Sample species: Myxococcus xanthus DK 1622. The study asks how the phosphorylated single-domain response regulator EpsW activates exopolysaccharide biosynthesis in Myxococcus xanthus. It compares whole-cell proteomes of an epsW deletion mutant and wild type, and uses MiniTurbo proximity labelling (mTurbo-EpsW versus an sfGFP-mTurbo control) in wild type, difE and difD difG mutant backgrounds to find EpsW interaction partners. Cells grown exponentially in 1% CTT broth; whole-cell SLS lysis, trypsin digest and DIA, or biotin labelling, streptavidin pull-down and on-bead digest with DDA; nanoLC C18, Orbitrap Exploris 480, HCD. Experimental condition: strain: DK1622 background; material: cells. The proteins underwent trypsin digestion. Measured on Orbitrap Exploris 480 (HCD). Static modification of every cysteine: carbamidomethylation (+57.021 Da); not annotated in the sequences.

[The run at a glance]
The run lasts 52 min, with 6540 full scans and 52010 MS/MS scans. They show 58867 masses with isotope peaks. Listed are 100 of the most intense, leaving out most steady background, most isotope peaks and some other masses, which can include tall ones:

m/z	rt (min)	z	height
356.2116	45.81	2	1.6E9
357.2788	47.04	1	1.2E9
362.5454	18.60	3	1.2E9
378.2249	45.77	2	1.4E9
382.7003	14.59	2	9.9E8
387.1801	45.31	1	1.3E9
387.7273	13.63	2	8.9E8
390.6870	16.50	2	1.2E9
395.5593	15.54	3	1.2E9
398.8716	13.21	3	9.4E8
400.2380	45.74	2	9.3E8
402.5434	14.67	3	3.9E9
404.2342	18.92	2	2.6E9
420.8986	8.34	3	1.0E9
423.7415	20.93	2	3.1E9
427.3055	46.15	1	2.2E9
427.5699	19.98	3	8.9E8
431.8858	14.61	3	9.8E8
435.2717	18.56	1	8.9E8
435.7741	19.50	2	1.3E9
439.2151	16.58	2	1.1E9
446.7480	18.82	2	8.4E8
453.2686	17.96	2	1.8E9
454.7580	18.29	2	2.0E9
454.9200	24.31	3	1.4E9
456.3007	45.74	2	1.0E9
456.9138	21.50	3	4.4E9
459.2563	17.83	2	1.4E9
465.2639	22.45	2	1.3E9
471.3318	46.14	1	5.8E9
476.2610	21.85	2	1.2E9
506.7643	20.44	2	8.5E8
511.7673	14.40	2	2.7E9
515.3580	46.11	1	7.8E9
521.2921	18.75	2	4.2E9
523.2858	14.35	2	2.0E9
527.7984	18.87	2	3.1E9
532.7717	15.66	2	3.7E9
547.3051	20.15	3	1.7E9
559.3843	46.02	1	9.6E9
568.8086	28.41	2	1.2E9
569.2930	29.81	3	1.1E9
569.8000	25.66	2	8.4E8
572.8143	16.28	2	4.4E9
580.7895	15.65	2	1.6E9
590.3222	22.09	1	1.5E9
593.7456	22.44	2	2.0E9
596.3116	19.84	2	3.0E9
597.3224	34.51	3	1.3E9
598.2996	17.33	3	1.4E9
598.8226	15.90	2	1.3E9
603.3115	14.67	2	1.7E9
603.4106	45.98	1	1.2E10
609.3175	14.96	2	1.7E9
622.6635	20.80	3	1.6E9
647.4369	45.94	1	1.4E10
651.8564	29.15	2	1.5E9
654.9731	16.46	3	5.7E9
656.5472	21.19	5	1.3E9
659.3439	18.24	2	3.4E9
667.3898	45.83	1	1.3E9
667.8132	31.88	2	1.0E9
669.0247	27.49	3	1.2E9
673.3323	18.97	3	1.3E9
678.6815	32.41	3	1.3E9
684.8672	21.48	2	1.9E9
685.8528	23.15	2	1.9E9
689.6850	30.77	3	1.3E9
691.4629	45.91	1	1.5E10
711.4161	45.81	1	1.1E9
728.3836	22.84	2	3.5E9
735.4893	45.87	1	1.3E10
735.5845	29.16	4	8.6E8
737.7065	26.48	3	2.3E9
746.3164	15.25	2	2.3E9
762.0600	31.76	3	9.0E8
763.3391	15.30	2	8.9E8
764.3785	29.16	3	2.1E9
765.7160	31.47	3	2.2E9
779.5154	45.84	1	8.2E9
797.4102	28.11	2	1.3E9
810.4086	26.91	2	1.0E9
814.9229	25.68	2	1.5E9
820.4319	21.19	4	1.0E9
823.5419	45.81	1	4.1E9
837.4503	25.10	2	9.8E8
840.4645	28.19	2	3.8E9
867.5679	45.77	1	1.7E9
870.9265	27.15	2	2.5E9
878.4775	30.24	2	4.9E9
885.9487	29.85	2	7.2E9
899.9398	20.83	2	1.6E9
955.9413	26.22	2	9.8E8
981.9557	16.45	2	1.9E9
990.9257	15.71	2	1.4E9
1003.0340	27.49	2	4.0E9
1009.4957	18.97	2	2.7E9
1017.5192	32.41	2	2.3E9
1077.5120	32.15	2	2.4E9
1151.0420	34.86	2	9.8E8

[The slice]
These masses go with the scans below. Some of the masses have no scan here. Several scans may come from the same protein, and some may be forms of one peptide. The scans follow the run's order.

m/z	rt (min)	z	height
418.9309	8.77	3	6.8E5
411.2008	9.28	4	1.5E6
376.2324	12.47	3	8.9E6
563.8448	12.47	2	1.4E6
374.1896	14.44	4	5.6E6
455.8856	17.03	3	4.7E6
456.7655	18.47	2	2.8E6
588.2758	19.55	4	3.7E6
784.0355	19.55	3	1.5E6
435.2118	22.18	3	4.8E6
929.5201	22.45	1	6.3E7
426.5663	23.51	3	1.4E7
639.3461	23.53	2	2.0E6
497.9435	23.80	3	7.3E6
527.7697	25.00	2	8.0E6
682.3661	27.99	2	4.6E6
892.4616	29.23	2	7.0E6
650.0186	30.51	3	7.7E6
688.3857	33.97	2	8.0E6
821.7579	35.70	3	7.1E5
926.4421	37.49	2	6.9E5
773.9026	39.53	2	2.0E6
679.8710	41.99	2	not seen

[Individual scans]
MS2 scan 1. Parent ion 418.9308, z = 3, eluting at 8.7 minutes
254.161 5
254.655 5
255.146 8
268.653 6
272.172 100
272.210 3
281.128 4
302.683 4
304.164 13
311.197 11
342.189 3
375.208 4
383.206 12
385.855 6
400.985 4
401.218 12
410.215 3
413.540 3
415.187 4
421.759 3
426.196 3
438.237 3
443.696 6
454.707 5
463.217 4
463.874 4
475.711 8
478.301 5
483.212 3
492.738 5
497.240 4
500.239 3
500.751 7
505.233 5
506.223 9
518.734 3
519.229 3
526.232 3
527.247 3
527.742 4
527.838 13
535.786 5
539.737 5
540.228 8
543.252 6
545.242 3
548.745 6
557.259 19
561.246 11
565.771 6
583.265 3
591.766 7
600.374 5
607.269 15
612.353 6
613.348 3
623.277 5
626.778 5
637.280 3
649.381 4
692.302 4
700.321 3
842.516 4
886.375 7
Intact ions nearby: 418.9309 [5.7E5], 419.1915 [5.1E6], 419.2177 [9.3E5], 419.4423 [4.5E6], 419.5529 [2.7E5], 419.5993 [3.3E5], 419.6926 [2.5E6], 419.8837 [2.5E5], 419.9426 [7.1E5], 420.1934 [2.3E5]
Fragment ions:
y5: 600.374
y7 +NK: 842.516
y7 2+: 421.759
y8 2+ +L: 478.301
y9 2+ +V: 527.838
Sequence: TVVLNKPVEKK
Match confidence: 0.60
Not ruled out: something else (confidence 0.40)
Source protein: Glycine--tRNA ligase alpha subunit (glyQ, Q1D7S0), if the peptide is right

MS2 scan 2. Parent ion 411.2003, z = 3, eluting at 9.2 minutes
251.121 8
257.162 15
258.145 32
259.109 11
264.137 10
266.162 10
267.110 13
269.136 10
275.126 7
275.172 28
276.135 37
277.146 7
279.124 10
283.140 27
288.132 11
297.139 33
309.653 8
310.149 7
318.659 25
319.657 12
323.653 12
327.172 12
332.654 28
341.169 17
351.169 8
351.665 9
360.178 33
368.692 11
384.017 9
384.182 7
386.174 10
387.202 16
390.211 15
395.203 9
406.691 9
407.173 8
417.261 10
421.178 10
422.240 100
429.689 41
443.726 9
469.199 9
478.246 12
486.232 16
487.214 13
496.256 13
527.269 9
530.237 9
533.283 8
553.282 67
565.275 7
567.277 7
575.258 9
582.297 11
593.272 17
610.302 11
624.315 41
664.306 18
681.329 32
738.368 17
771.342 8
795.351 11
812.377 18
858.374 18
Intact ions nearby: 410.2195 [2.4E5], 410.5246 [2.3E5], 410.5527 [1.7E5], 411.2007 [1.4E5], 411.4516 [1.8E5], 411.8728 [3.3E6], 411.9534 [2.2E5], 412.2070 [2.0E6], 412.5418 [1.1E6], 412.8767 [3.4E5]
Fragment ions: none made
Sequence: no reliable match
Seems to contain ions of: KHETNAMFQK, charge 3, m/z 411.87; its peaks: b2 266.162, y2 275.172, b3 395.203, y3 422.240, y4 553.282, y5 624.315, b6 681.329, b7 812.377

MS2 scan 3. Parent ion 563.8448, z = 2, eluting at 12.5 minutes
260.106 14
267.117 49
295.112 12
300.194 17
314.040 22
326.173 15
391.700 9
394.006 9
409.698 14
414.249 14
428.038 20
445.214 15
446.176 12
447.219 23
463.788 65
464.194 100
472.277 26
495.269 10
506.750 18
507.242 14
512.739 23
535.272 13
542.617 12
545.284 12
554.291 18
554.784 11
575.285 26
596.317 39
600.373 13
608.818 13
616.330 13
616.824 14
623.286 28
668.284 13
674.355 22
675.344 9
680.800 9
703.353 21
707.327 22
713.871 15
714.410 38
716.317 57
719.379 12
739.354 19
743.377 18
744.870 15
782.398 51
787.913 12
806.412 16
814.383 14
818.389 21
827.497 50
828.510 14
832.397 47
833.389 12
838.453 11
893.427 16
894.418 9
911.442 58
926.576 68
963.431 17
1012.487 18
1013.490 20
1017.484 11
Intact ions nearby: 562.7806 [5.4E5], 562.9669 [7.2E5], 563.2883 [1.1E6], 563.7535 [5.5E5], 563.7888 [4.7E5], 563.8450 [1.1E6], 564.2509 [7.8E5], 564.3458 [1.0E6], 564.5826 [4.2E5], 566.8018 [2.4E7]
Fragment ions:
y4: 472.277
y5 +K: 600.373
y6 +N: 714.410
y7 +L: 827.497
y7 2+: 414.249
y8 +V: 926.576
y8 2+: 463.788
b3 +TVV: 300.194
int PVE: 326.173
Sequence: TVVLNKPVEK
Match confidence: 0.99
Not ruled out: none close
Source protein: Glycine--tRNA ligase alpha subunit (glyQ, Q1D7S0)
Apparently also in the isolation window: LTEWTNHPK, charge 2, m/z 563.29; its peaks: y4 495.269, y5 596.317, y6 782.398, y7 911.442, y8 1012.487

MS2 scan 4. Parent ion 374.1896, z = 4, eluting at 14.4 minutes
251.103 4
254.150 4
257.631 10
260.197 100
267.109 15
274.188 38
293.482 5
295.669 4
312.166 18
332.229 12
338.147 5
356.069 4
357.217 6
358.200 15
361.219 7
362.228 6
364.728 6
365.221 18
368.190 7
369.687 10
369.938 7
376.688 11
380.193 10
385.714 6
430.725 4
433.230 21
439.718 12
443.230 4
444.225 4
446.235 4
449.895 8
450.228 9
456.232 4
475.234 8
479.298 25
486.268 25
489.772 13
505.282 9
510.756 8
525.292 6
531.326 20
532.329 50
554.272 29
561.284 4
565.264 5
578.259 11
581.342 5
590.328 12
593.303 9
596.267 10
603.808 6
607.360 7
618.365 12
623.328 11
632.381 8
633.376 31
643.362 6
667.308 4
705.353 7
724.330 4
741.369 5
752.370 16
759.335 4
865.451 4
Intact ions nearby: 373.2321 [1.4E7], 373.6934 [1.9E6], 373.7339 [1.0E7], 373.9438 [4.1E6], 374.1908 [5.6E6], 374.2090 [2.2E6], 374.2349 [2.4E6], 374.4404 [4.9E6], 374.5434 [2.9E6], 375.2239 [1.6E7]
Fragment ions:
y3 +GKK: 332.229
y4 +F: 479.298
y5 +Q: 607.360
y6 2+ +Y: 385.714
y7 2+ +D: 443.230
b7: 724.330
y5-NH3: 590.328
y5-NH3 2+: 295.669
precursor-H2O 4+: 369.687
precursor-NH3 4+: 369.938
Sequence: GAEHITDYQFGKK
Match confidence: 0.90
Not ruled out: none close
Source protein: CENP-V/GFA domain-containing protein (MXAN_5977, Q1CZR1)
Apparently also in the isolation window: AAIIEHPDVR, charge 3, m/z 374.21; its peaks: y2 274.188, y4 486.268, y5 623.328, y6 752.370, y7 865.451

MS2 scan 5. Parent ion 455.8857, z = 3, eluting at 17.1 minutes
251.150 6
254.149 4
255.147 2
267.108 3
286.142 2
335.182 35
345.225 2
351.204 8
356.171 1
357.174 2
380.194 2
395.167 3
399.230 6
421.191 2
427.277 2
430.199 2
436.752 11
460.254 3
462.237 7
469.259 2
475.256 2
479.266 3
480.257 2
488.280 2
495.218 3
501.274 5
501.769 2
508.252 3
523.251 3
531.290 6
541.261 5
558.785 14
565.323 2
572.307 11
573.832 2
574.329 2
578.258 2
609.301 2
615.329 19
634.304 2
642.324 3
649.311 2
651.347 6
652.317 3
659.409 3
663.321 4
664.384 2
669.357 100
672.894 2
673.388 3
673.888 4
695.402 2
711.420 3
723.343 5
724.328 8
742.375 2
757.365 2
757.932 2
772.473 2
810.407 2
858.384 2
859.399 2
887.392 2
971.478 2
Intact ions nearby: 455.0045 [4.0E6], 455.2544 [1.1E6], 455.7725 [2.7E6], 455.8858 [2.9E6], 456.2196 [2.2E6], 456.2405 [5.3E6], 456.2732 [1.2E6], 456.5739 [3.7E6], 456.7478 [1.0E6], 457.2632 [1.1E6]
Compared with scan 4, the neutral mass is about 128.09 Da lighter. Recurring here: scan 4's b7. Moved by the same mass: scan 4's y4 to 351.204 (y3 here), y5 to 479.266 (y4 here).
Fragment ions:
y3 +FGK: 351.204
y4 +Q: 479.266
y5 +Y: 642.324
y6 +D: 757.365
y7 +T: 858.384
y8 +I: 971.478
b4: 395.167
b5 +I: 508.252
b6 +T: 609.301
b7 +D: 724.328
b8 +Y: 887.392
y4-NH3: 462.237
y7-NH3 2+: 421.191
a8: 859.399
Sequence: GAEHITDYQFGK
Match confidence: 0.90
Not ruled out: none close
Source protein: CENP-V/GFA domain-containing protein (MXAN_5977, Q1CZR1)
Apparently also in the isolation window: IHGATGDALADAVR, charge 3, m/z 456.24; its peaks: b2 251.150, y3 345.225, y4 460.254, b5 480.257, y5 531.290, b8 723.343

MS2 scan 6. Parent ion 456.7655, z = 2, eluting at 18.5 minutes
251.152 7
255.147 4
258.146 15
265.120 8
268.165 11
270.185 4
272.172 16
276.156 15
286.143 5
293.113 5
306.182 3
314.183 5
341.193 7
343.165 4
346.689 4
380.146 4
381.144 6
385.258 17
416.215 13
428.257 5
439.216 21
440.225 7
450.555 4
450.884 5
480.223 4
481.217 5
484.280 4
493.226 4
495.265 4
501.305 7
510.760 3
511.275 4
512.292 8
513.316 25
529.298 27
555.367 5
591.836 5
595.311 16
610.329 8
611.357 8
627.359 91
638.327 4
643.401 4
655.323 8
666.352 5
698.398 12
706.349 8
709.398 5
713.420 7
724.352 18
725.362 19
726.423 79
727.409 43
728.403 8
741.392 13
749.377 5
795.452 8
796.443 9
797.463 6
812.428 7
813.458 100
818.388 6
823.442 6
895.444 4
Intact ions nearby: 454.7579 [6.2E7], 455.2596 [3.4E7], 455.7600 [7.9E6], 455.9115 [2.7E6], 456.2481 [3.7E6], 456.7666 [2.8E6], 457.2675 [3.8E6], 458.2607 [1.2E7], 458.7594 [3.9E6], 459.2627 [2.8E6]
Fragment ions:
y2 +RP: 272.172
y3 +L: 385.258
y4 +Q: 513.316
y5 +N: 627.359
y5 2+: 314.183
y6 +V: 726.423
y7 +S: 813.458
b7: 797.463
y2-NH3: 255.147
y5-NH3: 610.329
y6-NH3: 709.398
y7-H2O: 795.452
b3-H2O: 268.165
int NQLR: 512.292
Sequence: VSVNQLRP
Match confidence: 0.99
Not ruled out: none close
Source protein: FHA domain protein (MXAN_3988, Q1D5A5)

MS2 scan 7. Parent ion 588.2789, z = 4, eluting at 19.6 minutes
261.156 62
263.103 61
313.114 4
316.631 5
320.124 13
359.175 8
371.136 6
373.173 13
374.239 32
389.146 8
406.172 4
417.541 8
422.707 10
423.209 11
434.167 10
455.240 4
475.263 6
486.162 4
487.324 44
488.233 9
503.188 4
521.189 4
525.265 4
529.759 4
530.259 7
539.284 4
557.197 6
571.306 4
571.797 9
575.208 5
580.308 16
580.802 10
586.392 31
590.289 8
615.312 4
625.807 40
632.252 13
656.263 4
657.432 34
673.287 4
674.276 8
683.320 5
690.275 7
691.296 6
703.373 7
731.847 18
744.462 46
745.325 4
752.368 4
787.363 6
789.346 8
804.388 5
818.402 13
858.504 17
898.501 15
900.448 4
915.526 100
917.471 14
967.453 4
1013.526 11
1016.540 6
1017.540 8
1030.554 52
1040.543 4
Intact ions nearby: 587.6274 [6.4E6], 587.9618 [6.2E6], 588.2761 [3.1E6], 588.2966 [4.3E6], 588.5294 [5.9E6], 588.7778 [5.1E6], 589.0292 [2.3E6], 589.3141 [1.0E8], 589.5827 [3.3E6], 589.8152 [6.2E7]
Fragment ions:
y6: 752.368
y8 +SQ: 967.453
y11 2+ +PSV: 625.807
y11 3+: 417.541
y12 2+ +D: 683.320
y13 2+ +P: 731.847
y13 3+: 488.233
b6: 690.275
b7 +V: 789.346
Sequence: TEACDLVVPDPSVSQHHATMR
Match confidence: 0.90
Not ruled out: none close
Source protein: FHA domain protein (MXAN_3988, Q1D5A5)
Apparently also in the isolation window: DQHNHIVVDLDNVSR, charge 3, m/z 587.63; its peaks: y4 475.263, y5 590.289, b5 632.252, y6 703.373, y7 818.402, y8 917.471, y9 1016.540

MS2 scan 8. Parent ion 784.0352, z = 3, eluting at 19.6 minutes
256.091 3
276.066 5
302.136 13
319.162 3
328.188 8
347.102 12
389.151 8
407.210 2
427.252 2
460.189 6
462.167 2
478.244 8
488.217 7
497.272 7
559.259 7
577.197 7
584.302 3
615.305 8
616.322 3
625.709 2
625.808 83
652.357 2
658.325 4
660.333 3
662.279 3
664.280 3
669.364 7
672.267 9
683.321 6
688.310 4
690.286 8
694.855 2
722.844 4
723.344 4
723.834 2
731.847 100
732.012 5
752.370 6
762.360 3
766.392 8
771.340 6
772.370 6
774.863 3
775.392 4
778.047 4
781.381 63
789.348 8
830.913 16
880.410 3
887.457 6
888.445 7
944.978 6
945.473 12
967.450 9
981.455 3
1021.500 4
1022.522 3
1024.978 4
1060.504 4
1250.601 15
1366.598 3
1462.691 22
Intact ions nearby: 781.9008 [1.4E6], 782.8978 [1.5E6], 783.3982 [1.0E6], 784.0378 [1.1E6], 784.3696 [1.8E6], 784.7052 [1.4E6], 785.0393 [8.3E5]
Same neutral mass as scan 7, in a different charge state and at about the same time. Shared peaks include scan 7's b6, b7, y6, y8, y11 2+, y12 2+ and y13 2+.
Fragment ions:
y3 +TMR: 407.210
y4 +A: 478.244
y5 +H: 615.305
y6 +H: 752.370
y7 +Q: 880.410
y8 +S: 967.450
y11 +PSV: 1250.601
y11 2+: 625.808
y12 2+ +D: 683.321
y13 +P: 1462.691
y13 2+: 731.847
y14 2+ +V: 781.381
y15 2+ +V: 830.913
y16 2+ +L: 887.457
y17 2+ +D: 944.978
y18 2+ +C: 1024.978
y19 2+ +A: 1060.504
b3 +TEA: 302.136
b4 +C: 462.167
b5 +D: 577.197
b6 +L: 690.286
b7 +V: 789.348
y13-H2O 2+: 722.844
y13-NH3 2+: 723.344
y14-H2O 2+: 772.370
b6-H2O: 672.267
b7-H2O: 771.340
a6: 662.279
int CD: 276.066
int DLV: 328.188
int ACD: 347.102
int CDL: 389.151
int ACDL: 460.189
int CDLV: 488.217
y17 2+ isotope: 945.473
Sequence: TEACDLVVPDPSVSQHHATMR
Match confidence: 0.99
Not ruled out: none close
Source protein: FHA domain protein (MXAN_3988, Q1D5A5)

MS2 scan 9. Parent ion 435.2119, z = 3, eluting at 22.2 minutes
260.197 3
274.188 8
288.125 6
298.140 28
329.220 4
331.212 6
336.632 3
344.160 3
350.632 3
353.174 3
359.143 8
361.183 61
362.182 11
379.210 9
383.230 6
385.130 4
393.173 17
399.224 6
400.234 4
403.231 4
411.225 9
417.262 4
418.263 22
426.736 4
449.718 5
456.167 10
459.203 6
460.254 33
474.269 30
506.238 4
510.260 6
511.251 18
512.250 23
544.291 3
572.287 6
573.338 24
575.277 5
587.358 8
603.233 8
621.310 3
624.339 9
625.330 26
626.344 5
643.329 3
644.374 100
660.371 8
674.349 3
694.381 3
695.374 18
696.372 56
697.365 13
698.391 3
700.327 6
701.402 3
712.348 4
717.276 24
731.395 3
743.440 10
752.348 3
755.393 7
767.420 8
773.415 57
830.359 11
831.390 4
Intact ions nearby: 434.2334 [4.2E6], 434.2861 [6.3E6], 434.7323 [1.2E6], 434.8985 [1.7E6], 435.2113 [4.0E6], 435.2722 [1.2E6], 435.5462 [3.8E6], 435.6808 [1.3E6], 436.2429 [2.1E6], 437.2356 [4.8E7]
Fragment ions:
y3 +DAR: 361.183
y4 +L: 474.269
y5 +L: 587.358
y6 +N: 701.402
y8 2+ +AF: 460.254
b3 +CSH: 385.130
b4 +A: 456.167
b5 +F: 603.233
b6 +N: 717.276
b6 2+: 359.143
b7 +L: 830.359
y3-NH3: 344.160
b6-NH3 2+: 350.632
Sequence: CSHAFNLLDAR
Match confidence: 0.99
Not ruled out: none close
Source protein: Glycine--tRNA ligase alpha subunit (glyQ, Q1D7S0)
Apparently also in the isolation window: HASYLASLEGVR, charge 3, m/z 434.90; its peaks: y2 274.188, y3 331.212, b5 572.287, y5 573.338, y6 660.371

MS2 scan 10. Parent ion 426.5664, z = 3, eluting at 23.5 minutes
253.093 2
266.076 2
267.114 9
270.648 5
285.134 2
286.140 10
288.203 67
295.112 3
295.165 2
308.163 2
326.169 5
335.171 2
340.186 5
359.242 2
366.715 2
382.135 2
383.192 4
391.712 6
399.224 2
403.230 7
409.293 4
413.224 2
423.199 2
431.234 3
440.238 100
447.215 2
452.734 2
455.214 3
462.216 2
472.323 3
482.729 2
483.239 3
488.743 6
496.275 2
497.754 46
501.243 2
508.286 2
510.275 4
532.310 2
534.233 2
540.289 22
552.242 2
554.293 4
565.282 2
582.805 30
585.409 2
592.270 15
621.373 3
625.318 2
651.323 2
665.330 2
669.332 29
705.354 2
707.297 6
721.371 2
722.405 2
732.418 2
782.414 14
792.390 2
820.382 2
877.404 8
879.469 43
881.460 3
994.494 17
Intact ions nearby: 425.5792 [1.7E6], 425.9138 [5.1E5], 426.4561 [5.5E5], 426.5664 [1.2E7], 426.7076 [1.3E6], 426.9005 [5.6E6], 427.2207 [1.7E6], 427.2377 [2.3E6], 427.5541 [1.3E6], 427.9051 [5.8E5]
Fragment ions:
y2 +IR: 288.203
y3 +D: 403.230
y4 +H: 540.289
y4 2+: 270.648
y5 +E: 669.332
y5 2+: 335.171
y6 +L: 782.414
y6 2+: 391.712
y7 +P: 879.469
y7 2+: 440.238
y8 +D: 994.494
y8 2+: 497.754
y9 2+ +I: 554.293
y10 2+ +G: 582.805
b4: 399.224
b5 +P: 496.275
y5-H2O: 651.323
y7-H2O 2+: 431.234
y8-H2O 2+: 488.743
int HD: 253.093
int GID: 286.140
int IDP: 326.169
int PLE: 340.186
int EHD: 382.135
int GIDP: 383.192
int DPLE: 455.214
int PLEHD: 592.270
int PLEHDI: 705.354
Sequence: IGIDPLEHDIR
Match confidence: 0.99
Not ruled out: none close
Source protein: Glycine--tRNA ligase alpha subunit (glyQ, Q1D7S0)

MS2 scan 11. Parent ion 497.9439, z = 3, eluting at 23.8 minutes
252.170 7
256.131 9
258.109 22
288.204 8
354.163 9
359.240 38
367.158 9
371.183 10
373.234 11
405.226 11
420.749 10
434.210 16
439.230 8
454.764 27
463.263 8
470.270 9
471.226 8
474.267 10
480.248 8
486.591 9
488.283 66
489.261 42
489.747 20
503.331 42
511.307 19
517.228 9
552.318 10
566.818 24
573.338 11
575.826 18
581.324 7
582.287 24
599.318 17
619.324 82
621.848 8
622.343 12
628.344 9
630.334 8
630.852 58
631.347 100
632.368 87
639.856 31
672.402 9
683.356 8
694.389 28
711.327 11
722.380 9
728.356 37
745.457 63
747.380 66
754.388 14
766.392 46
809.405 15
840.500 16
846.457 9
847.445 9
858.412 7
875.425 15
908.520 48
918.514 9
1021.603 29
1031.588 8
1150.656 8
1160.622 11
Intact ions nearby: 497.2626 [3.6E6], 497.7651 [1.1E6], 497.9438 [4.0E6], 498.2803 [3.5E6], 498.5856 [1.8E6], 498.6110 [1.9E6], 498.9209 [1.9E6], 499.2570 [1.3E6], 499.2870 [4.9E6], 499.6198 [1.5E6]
Fragment ions:
y4: 503.331
y4 2+: 252.170
y5 +E: 632.368
y6 +L: 745.457
y6 2+: 373.234
y7 +Y: 908.520
y7 2+: 454.764
y8 +L: 1021.603
y8 2+: 511.307
y9 +E: 1150.656
y9 2+: 575.826
y10 2+ +Q: 639.856
b4: 471.226
y9-H2O 2+: 566.818
y10-H2O 2+: 630.852
y10-NH3 2+: 631.347
int QE: 258.109
Sequence: NVQELYLESLRK
Match confidence: 0.99
Not ruled out: none close
Source protein: Glycine--tRNA ligase alpha subunit (glyQ, Q1D7S0)
Apparently also in the isolation window: KLENNEFMEALR, charge 3, m/z 498.59; its peaks: y2 288.204, y3 359.240, y4 488.283, b5 599.318, y5 619.324, b6 728.356, y6 766.392, b7 875.425

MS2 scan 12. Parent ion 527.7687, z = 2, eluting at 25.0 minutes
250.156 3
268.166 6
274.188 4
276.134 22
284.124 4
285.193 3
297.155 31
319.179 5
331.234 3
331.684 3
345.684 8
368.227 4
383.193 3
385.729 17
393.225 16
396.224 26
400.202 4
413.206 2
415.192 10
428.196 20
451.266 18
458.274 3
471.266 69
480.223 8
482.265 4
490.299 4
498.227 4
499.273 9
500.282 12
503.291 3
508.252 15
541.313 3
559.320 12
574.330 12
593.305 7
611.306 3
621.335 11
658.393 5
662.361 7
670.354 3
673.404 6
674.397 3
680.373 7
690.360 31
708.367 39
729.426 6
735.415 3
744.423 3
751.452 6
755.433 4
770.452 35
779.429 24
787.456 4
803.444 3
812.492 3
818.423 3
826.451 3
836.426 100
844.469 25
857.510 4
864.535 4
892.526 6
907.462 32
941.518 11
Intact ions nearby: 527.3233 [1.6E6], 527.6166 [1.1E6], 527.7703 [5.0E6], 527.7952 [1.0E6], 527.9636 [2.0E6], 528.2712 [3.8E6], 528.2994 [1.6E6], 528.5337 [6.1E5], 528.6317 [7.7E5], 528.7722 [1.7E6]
Fragment ions:
y3 +AFR: 393.225
y4 +D: 508.252
y5 +L: 621.335
y6 +S: 708.367
y8 +GA: 836.426
y9 +A: 907.462
b3 +FAG: 276.134
y6-H2O: 690.360
y6-H2O 2+: 345.684
y8-H2O: 818.423
Sequence: FAGASLDAFR
Match confidence: 0.99
Not ruled out: none close
Source protein: FHA domain protein (MXAN_3988, Q1D5A5)

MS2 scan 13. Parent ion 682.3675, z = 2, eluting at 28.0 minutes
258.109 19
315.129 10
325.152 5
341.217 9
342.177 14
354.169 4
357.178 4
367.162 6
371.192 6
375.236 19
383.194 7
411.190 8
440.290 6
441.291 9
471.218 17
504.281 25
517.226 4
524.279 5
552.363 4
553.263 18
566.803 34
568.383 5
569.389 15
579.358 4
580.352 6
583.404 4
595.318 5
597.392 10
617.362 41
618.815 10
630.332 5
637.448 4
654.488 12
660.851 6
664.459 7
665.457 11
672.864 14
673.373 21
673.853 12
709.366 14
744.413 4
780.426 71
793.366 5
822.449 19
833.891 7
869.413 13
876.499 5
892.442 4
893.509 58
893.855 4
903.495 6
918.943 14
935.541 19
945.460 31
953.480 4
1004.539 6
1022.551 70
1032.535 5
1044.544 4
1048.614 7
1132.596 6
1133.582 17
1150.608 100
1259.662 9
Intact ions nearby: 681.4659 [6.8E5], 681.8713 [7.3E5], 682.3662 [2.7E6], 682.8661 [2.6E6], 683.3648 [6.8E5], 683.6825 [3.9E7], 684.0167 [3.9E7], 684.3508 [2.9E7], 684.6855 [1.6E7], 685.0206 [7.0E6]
Compared with scan 11, the neutral mass is about 128.09 Da lighter. Recurring here: that scan's b4. Moved by the same mass: that scan's y4 to 375.236 (y3 here), y5 to 504.281 (y4 here), y6 to 617.362 (y5 here), y7 to 780.426 (y6 here), y8 to 893.509 (y7 here).
Fragment ions:
y3 +SLR: 375.236
y4 +E: 504.281
y5 +L: 617.362
y6 +Y: 780.426
y7 +L: 893.509
y8 +E: 1022.551
y9 +Q: 1150.608
b3 +NVQ: 342.177
b4 +E: 471.218
y8-H2O: 1004.539
y9-H2O: 1132.596
y9-NH3: 1133.582
y9-H2O 2+: 566.803
b3-NH3: 325.152
precursor-NH3 2+: 673.853
int QE: 258.109
int VQE: 357.178
int QEL: 371.192
Sequence: NVQELYLESLR
Match confidence: 0.99
Not ruled out: none close
Source protein: Glycine--tRNA ligase alpha subunit (glyQ, Q1D7S0)

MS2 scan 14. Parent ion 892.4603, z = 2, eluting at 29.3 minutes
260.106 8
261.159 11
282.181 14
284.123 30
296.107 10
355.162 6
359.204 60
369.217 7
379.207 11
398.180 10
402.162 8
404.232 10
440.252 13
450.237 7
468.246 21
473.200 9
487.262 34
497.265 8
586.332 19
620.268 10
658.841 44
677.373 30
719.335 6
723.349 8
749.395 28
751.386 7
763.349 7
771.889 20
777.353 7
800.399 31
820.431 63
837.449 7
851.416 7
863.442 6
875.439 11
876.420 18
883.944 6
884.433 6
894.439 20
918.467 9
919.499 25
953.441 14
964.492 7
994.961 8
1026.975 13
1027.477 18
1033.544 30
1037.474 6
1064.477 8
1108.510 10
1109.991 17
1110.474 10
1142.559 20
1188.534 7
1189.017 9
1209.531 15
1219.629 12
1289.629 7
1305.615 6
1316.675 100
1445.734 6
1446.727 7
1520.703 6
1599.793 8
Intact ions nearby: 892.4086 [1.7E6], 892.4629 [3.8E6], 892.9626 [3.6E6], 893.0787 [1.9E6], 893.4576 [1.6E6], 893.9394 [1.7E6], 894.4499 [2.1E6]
Fragment ions:
y3 +PSR: 359.204
y4 +Q: 487.262
y5 +V: 586.332
y6 +Y: 749.395
y7 +A: 820.431
y8 +V: 919.499
y9 +N: 1033.544
y10 +W: 1219.629
y11 +P: 1316.675
y11 2+: 658.841
y13 2+ +PE: 771.889
y14 +G: 1599.793
y14 2+: 800.399
b5: 468.246
b9: 964.492
b5-H2O: 450.237
a5: 440.252
precursor-NH3 2+: 883.944
int GPE: 284.123
int PWN: 398.180
int PEPWNV: 723.349
Sequence: ALGPEPWNVAYVQPSR
Match confidence: 0.99
Not ruled out: none close
Source protein: Glycine--tRNA ligase alpha subunit (glyQ, Q1D7S0)

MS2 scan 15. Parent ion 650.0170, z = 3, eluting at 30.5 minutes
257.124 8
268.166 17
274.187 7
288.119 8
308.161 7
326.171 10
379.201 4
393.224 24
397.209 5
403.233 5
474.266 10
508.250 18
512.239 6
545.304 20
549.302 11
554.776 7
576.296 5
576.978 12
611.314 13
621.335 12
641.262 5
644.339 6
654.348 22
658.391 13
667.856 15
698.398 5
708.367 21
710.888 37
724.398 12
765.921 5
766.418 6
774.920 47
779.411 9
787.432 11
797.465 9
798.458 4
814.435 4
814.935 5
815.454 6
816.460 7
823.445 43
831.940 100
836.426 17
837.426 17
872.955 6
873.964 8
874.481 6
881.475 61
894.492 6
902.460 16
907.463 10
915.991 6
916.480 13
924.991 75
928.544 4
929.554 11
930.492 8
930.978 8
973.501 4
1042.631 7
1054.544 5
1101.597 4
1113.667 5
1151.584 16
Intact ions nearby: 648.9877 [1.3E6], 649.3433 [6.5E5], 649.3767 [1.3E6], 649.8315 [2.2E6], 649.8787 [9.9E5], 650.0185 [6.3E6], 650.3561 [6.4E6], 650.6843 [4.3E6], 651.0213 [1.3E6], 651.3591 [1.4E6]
Compared with scan 12, this peptide measures about 893.51 Da heavier. Shared peaks include scan 12's y3, y4, y5, y6, y8 and y9.
Fragment ions:
y3 +AFR: 393.224
y4 +D: 508.250
y5 +L: 621.335
y6 +S: 708.367
y7 +A: 779.411
y8 +G: 836.426
y9 +A: 907.463
y11 +PF: 1151.584
y11 2+: 576.296
y12 2+ +R: 654.348
y13 2+ +L: 710.888
y14 2+ +Q: 774.920
y15 2+ +N: 831.940
y16 2+ +V: 881.475
y17 2+ +S: 924.991
b7: 797.465
y14-H2O 2+: 765.921
y16-NH3 2+: 872.955
y17-H2O 2+: 915.991
y17-NH3 2+: 916.480
b3-H2O: 268.166
precursor-NH3 3+: 644.339
y14-H2O 2+ isotope: 766.418
y8 isotope: 837.426
Sequence: VSVNQLRPFAGASLDAFR
Match confidence: 0.99
Not ruled out: none close
Source protein: FHA domain protein (MXAN_3988, Q1D5A5)

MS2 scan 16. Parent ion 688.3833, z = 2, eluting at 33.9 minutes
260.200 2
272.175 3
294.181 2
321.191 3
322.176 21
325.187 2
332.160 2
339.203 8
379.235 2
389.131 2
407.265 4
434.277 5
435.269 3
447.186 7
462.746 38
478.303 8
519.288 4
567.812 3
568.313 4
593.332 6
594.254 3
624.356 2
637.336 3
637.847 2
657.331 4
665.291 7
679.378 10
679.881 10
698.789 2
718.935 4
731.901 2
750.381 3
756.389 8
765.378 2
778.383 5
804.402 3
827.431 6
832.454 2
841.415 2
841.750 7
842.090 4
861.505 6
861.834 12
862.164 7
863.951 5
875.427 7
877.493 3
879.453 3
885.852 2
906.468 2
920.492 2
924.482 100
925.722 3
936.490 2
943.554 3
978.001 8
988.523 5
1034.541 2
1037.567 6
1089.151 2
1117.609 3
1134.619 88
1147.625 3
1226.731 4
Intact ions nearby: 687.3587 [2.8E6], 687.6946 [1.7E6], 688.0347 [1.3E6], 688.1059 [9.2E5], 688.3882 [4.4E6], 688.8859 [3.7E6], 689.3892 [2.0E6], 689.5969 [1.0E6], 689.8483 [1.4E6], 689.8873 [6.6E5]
Fragment ions:
y2 +LK: 260.200
y4 +FA: 478.303
y5 +D: 593.332
y6 +Y: 756.389
y7 +A: 827.431
y8 +P: 924.482
y8 2+: 462.746
y9 +L: 1037.567
y9 2+: 519.288
y10 +P: 1134.619
y10 2+: 567.812
y11 2+ +L: 624.356
b3 +QLP: 339.203
y8-H2O: 906.468
b3-H2O: 321.191
b3-NH3: 322.176
b4-H2O: 434.277
precursor-H2O 2+: 679.378
int PAY: 332.160
int PLPA: 379.235
int PAYD: 447.186
int PAYDF: 594.254
int PAYDFA: 665.291
y10 2+ isotope: 568.313
precursor-H2O 2+ isotope: 679.881
Sequence: QLPLPAYDFALK
Match confidence: 0.99
Not ruled out: none close
Source protein: Glycine--tRNA ligase alpha subunit (glyQ, Q1D7S0)

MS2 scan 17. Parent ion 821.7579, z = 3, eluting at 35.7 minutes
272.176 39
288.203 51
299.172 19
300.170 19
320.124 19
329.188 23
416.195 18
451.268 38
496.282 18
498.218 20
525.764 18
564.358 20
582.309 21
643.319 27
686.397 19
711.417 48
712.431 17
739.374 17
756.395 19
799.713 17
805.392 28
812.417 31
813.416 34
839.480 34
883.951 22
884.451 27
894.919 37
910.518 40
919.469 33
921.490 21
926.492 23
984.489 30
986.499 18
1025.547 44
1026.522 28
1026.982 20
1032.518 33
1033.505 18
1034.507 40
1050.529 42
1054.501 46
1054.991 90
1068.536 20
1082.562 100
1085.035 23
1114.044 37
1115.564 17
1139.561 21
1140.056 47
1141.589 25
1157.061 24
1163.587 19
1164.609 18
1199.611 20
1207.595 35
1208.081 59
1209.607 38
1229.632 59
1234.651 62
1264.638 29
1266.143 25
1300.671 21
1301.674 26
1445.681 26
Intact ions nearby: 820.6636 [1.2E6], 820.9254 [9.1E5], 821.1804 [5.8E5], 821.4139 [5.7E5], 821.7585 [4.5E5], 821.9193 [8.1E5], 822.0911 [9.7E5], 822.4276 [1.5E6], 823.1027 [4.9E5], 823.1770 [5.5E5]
Fragment ions:
y2 +LR: 288.203
y3 +Y: 451.268
y4 +L: 564.358
y5 +F: 711.417
y6 +Q: 839.480
y7 +A: 910.518
y8 +D: 1025.547
y9 +G: 1082.562
y10 +F: 1229.632
y11 +A: 1300.671
y18 2+: 1026.522
b3 +AQV: 299.172
b10: 1050.529
b10 2+: 525.764
b11 2+ +L: 582.309
b12 +A: 1234.651
b10-H2O: 1032.518
b10-NH3: 1033.505
int FGD: 320.124
y11 isotope: 1301.674
Sequence: AQVLLHDGDTLAFGDAQFLYLR
Match confidence: 0.99
Not ruled out: none close
Source protein: FHA domain protein (MXAN_3988, Q1D5A5)

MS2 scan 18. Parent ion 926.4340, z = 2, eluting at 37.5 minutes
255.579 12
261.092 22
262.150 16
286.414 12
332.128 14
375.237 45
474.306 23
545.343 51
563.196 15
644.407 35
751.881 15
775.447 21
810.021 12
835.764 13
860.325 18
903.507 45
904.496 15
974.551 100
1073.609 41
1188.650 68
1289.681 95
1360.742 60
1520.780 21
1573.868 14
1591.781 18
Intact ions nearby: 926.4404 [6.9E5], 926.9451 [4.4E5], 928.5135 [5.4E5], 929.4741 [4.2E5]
Fragment ions:
y2 +SR: 262.150
y3 +L: 375.237
y4 +V: 474.306
y5 +A: 545.343
y6 +V: 644.407
y7 +M: 775.447
y8 +Q: 903.507
y9 +A: 974.551
y10 +V: 1073.609
y11 +D: 1188.650
y12 +T: 1289.681
y13 +A: 1360.742
y14 +C: 1520.780
y15 +A: 1591.781
b2 +EM: 261.092
b3 +A: 332.128
b5 +CA: 563.196
y14-H2O 2+: 751.881
b8-H2O: 860.325
Sequence: EMACATDVAQMVAVLSR
Match confidence: 0.90
Not ruled out: none close
Source protein: M18 family aminopeptidase (MXAN_2382, Q1D9S1)

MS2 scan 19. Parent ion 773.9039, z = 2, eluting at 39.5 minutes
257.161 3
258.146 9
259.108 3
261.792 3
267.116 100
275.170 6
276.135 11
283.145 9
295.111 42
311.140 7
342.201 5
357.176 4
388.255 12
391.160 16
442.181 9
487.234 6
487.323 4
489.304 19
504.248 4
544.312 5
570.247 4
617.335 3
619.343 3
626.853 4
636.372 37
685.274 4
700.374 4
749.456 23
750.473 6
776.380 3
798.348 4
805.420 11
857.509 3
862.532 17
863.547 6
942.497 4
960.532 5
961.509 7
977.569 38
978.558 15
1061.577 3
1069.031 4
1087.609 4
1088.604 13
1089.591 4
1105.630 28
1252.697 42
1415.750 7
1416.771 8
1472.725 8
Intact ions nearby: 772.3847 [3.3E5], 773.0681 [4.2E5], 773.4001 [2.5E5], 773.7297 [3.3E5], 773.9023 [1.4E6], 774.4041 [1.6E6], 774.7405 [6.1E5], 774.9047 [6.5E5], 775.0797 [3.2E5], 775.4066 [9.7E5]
Fragment ions:
y2 +QK: 275.170
y3 +L: 388.255
y4 +T: 489.304
y5 +F: 636.372
y6 +I: 749.456
y7 +L: 862.532
y8 +D: 977.569
y9 +Q: 1105.630
y10 +F: 1252.697
y10 2+: 626.853
y11 +Y: 1415.750
b2 +MY: 295.111
b3 +F: 442.181
b4 +Q: 570.247
b5 +D: 685.274
b6 +L: 798.348
y2-H2O: 257.161
y2-NH3: 258.146
y5-NH3: 619.343
y8-NH3: 960.532
y9-H2O: 1087.609
y9-NH3: 1088.604
y9-H2O 2+: 544.312
a2: 267.116
int FQ: 276.135
int YF-CO: 283.145
int YF: 311.140
int DLI: 342.201
int QDL: 357.176
int FQD: 391.160
int FQDL: 504.248
Sequence: MYFQDLIFTLQK
Match confidence: 0.99
Not ruled out: none close
Source protein: Glycine--tRNA ligase alpha subunit (glyQ, Q1D7S0)

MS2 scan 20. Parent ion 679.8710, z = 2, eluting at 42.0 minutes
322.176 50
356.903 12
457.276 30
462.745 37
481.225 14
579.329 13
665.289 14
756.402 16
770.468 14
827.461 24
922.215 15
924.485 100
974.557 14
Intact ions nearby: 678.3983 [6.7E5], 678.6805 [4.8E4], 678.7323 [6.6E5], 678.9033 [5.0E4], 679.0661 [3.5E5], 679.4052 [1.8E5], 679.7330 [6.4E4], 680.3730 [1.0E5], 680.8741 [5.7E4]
Against scan 16, the neutral mass is about 17.02 Da lighter. Shared peaks include scan 16's y6, y8 and y8 2+. Shifted by that mass: that scan's b3 to 322.176.
Fragment ions:
y6: 756.402
y8 +PA: 924.485
y8 2+: 462.745
b3 +(-17.03)-QLP: 322.176
int PAYDFA: 665.289
Sequence: (-17.03)-QLPLPAYDFALK
Match confidence: 0.90
Not ruled out: none close
Source protein: Glycine--tRNA ligase alpha subunit (glyQ, Q1D7S0)

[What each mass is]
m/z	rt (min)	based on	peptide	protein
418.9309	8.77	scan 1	TVVLNKPVEKK (uncertain)	glyQ, if the peptide is right
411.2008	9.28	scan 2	unlabelled	-
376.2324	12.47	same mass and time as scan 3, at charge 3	TVVLNKPVEK	glyQ
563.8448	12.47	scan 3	TVVLNKPVEK	glyQ
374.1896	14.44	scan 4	GAEHITDYQFGKK	CENP-V/GFA domain-containing protein (Q1CZR1)
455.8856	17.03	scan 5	GAEHITDYQFGK	CENP-V/GFA domain-containing protein (Q1CZR1)
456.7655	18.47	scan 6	VSVNQLRP	FHA domain protein (Q1D5A5)
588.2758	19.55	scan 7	TEACDLVVPDPSVSQHHATMR	FHA domain protein (Q1D5A5)
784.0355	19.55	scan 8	TEACDLVVPDPSVSQHHATMR	FHA domain protein (Q1D5A5)
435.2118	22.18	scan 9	CSHAFNLLDAR	glyQ
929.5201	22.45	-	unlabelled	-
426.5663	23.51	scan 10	IGIDPLEHDIR	glyQ
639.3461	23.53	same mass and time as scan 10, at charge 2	IGIDPLEHDIR	glyQ
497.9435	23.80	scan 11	NVQELYLESLRK	glyQ
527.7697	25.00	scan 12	FAGASLDAFR	FHA domain protein (Q1D5A5)
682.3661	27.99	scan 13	NVQELYLESLR	glyQ
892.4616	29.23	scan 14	ALGPEPWNVAYVQPSR	glyQ
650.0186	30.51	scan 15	VSVNQLRPFAGASLDAFR	FHA domain protein (Q1D5A5)
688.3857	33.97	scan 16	QLPLPAYDFALK	glyQ
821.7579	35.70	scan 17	AQVLLHDGDTLAFGDAQFLYLR	FHA domain protein (Q1D5A5)
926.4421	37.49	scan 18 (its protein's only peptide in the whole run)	EMACATDVAQMVAVLSR	M18 family aminopeptidase (Q1D9S1) (rests on one peptide)
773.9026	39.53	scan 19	MYFQDLIFTLQK	glyQ
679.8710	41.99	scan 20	(-17.03)-QLPLPAYDFALK	glyQ

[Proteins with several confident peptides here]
- Scans 3, 9, 10, 11, 13, 14, 16, 19 and 20: 8 peptides of Glycine--tRNA ligase alpha subunit (glyQ, Q1D7S0). These scans cover residues 1-12, 42-57, 87-109, 227-249 and 311-320 of its 330 residues. Scan 1 may belong here too.
- Scans 4 and 5: 2 peptides of CENP-V/GFA domain-containing protein (MXAN_5977, Q1CZR1). These scans cover residues 69-81 of its 133 residues.
- Scans 6, 7, 8, 12, 15 and 17: 5 peptides of FHA domain protein (MXAN_3988, Q1D5A5). These scans cover residues 6-23, 92-112 and 142-163 of its 180 residues.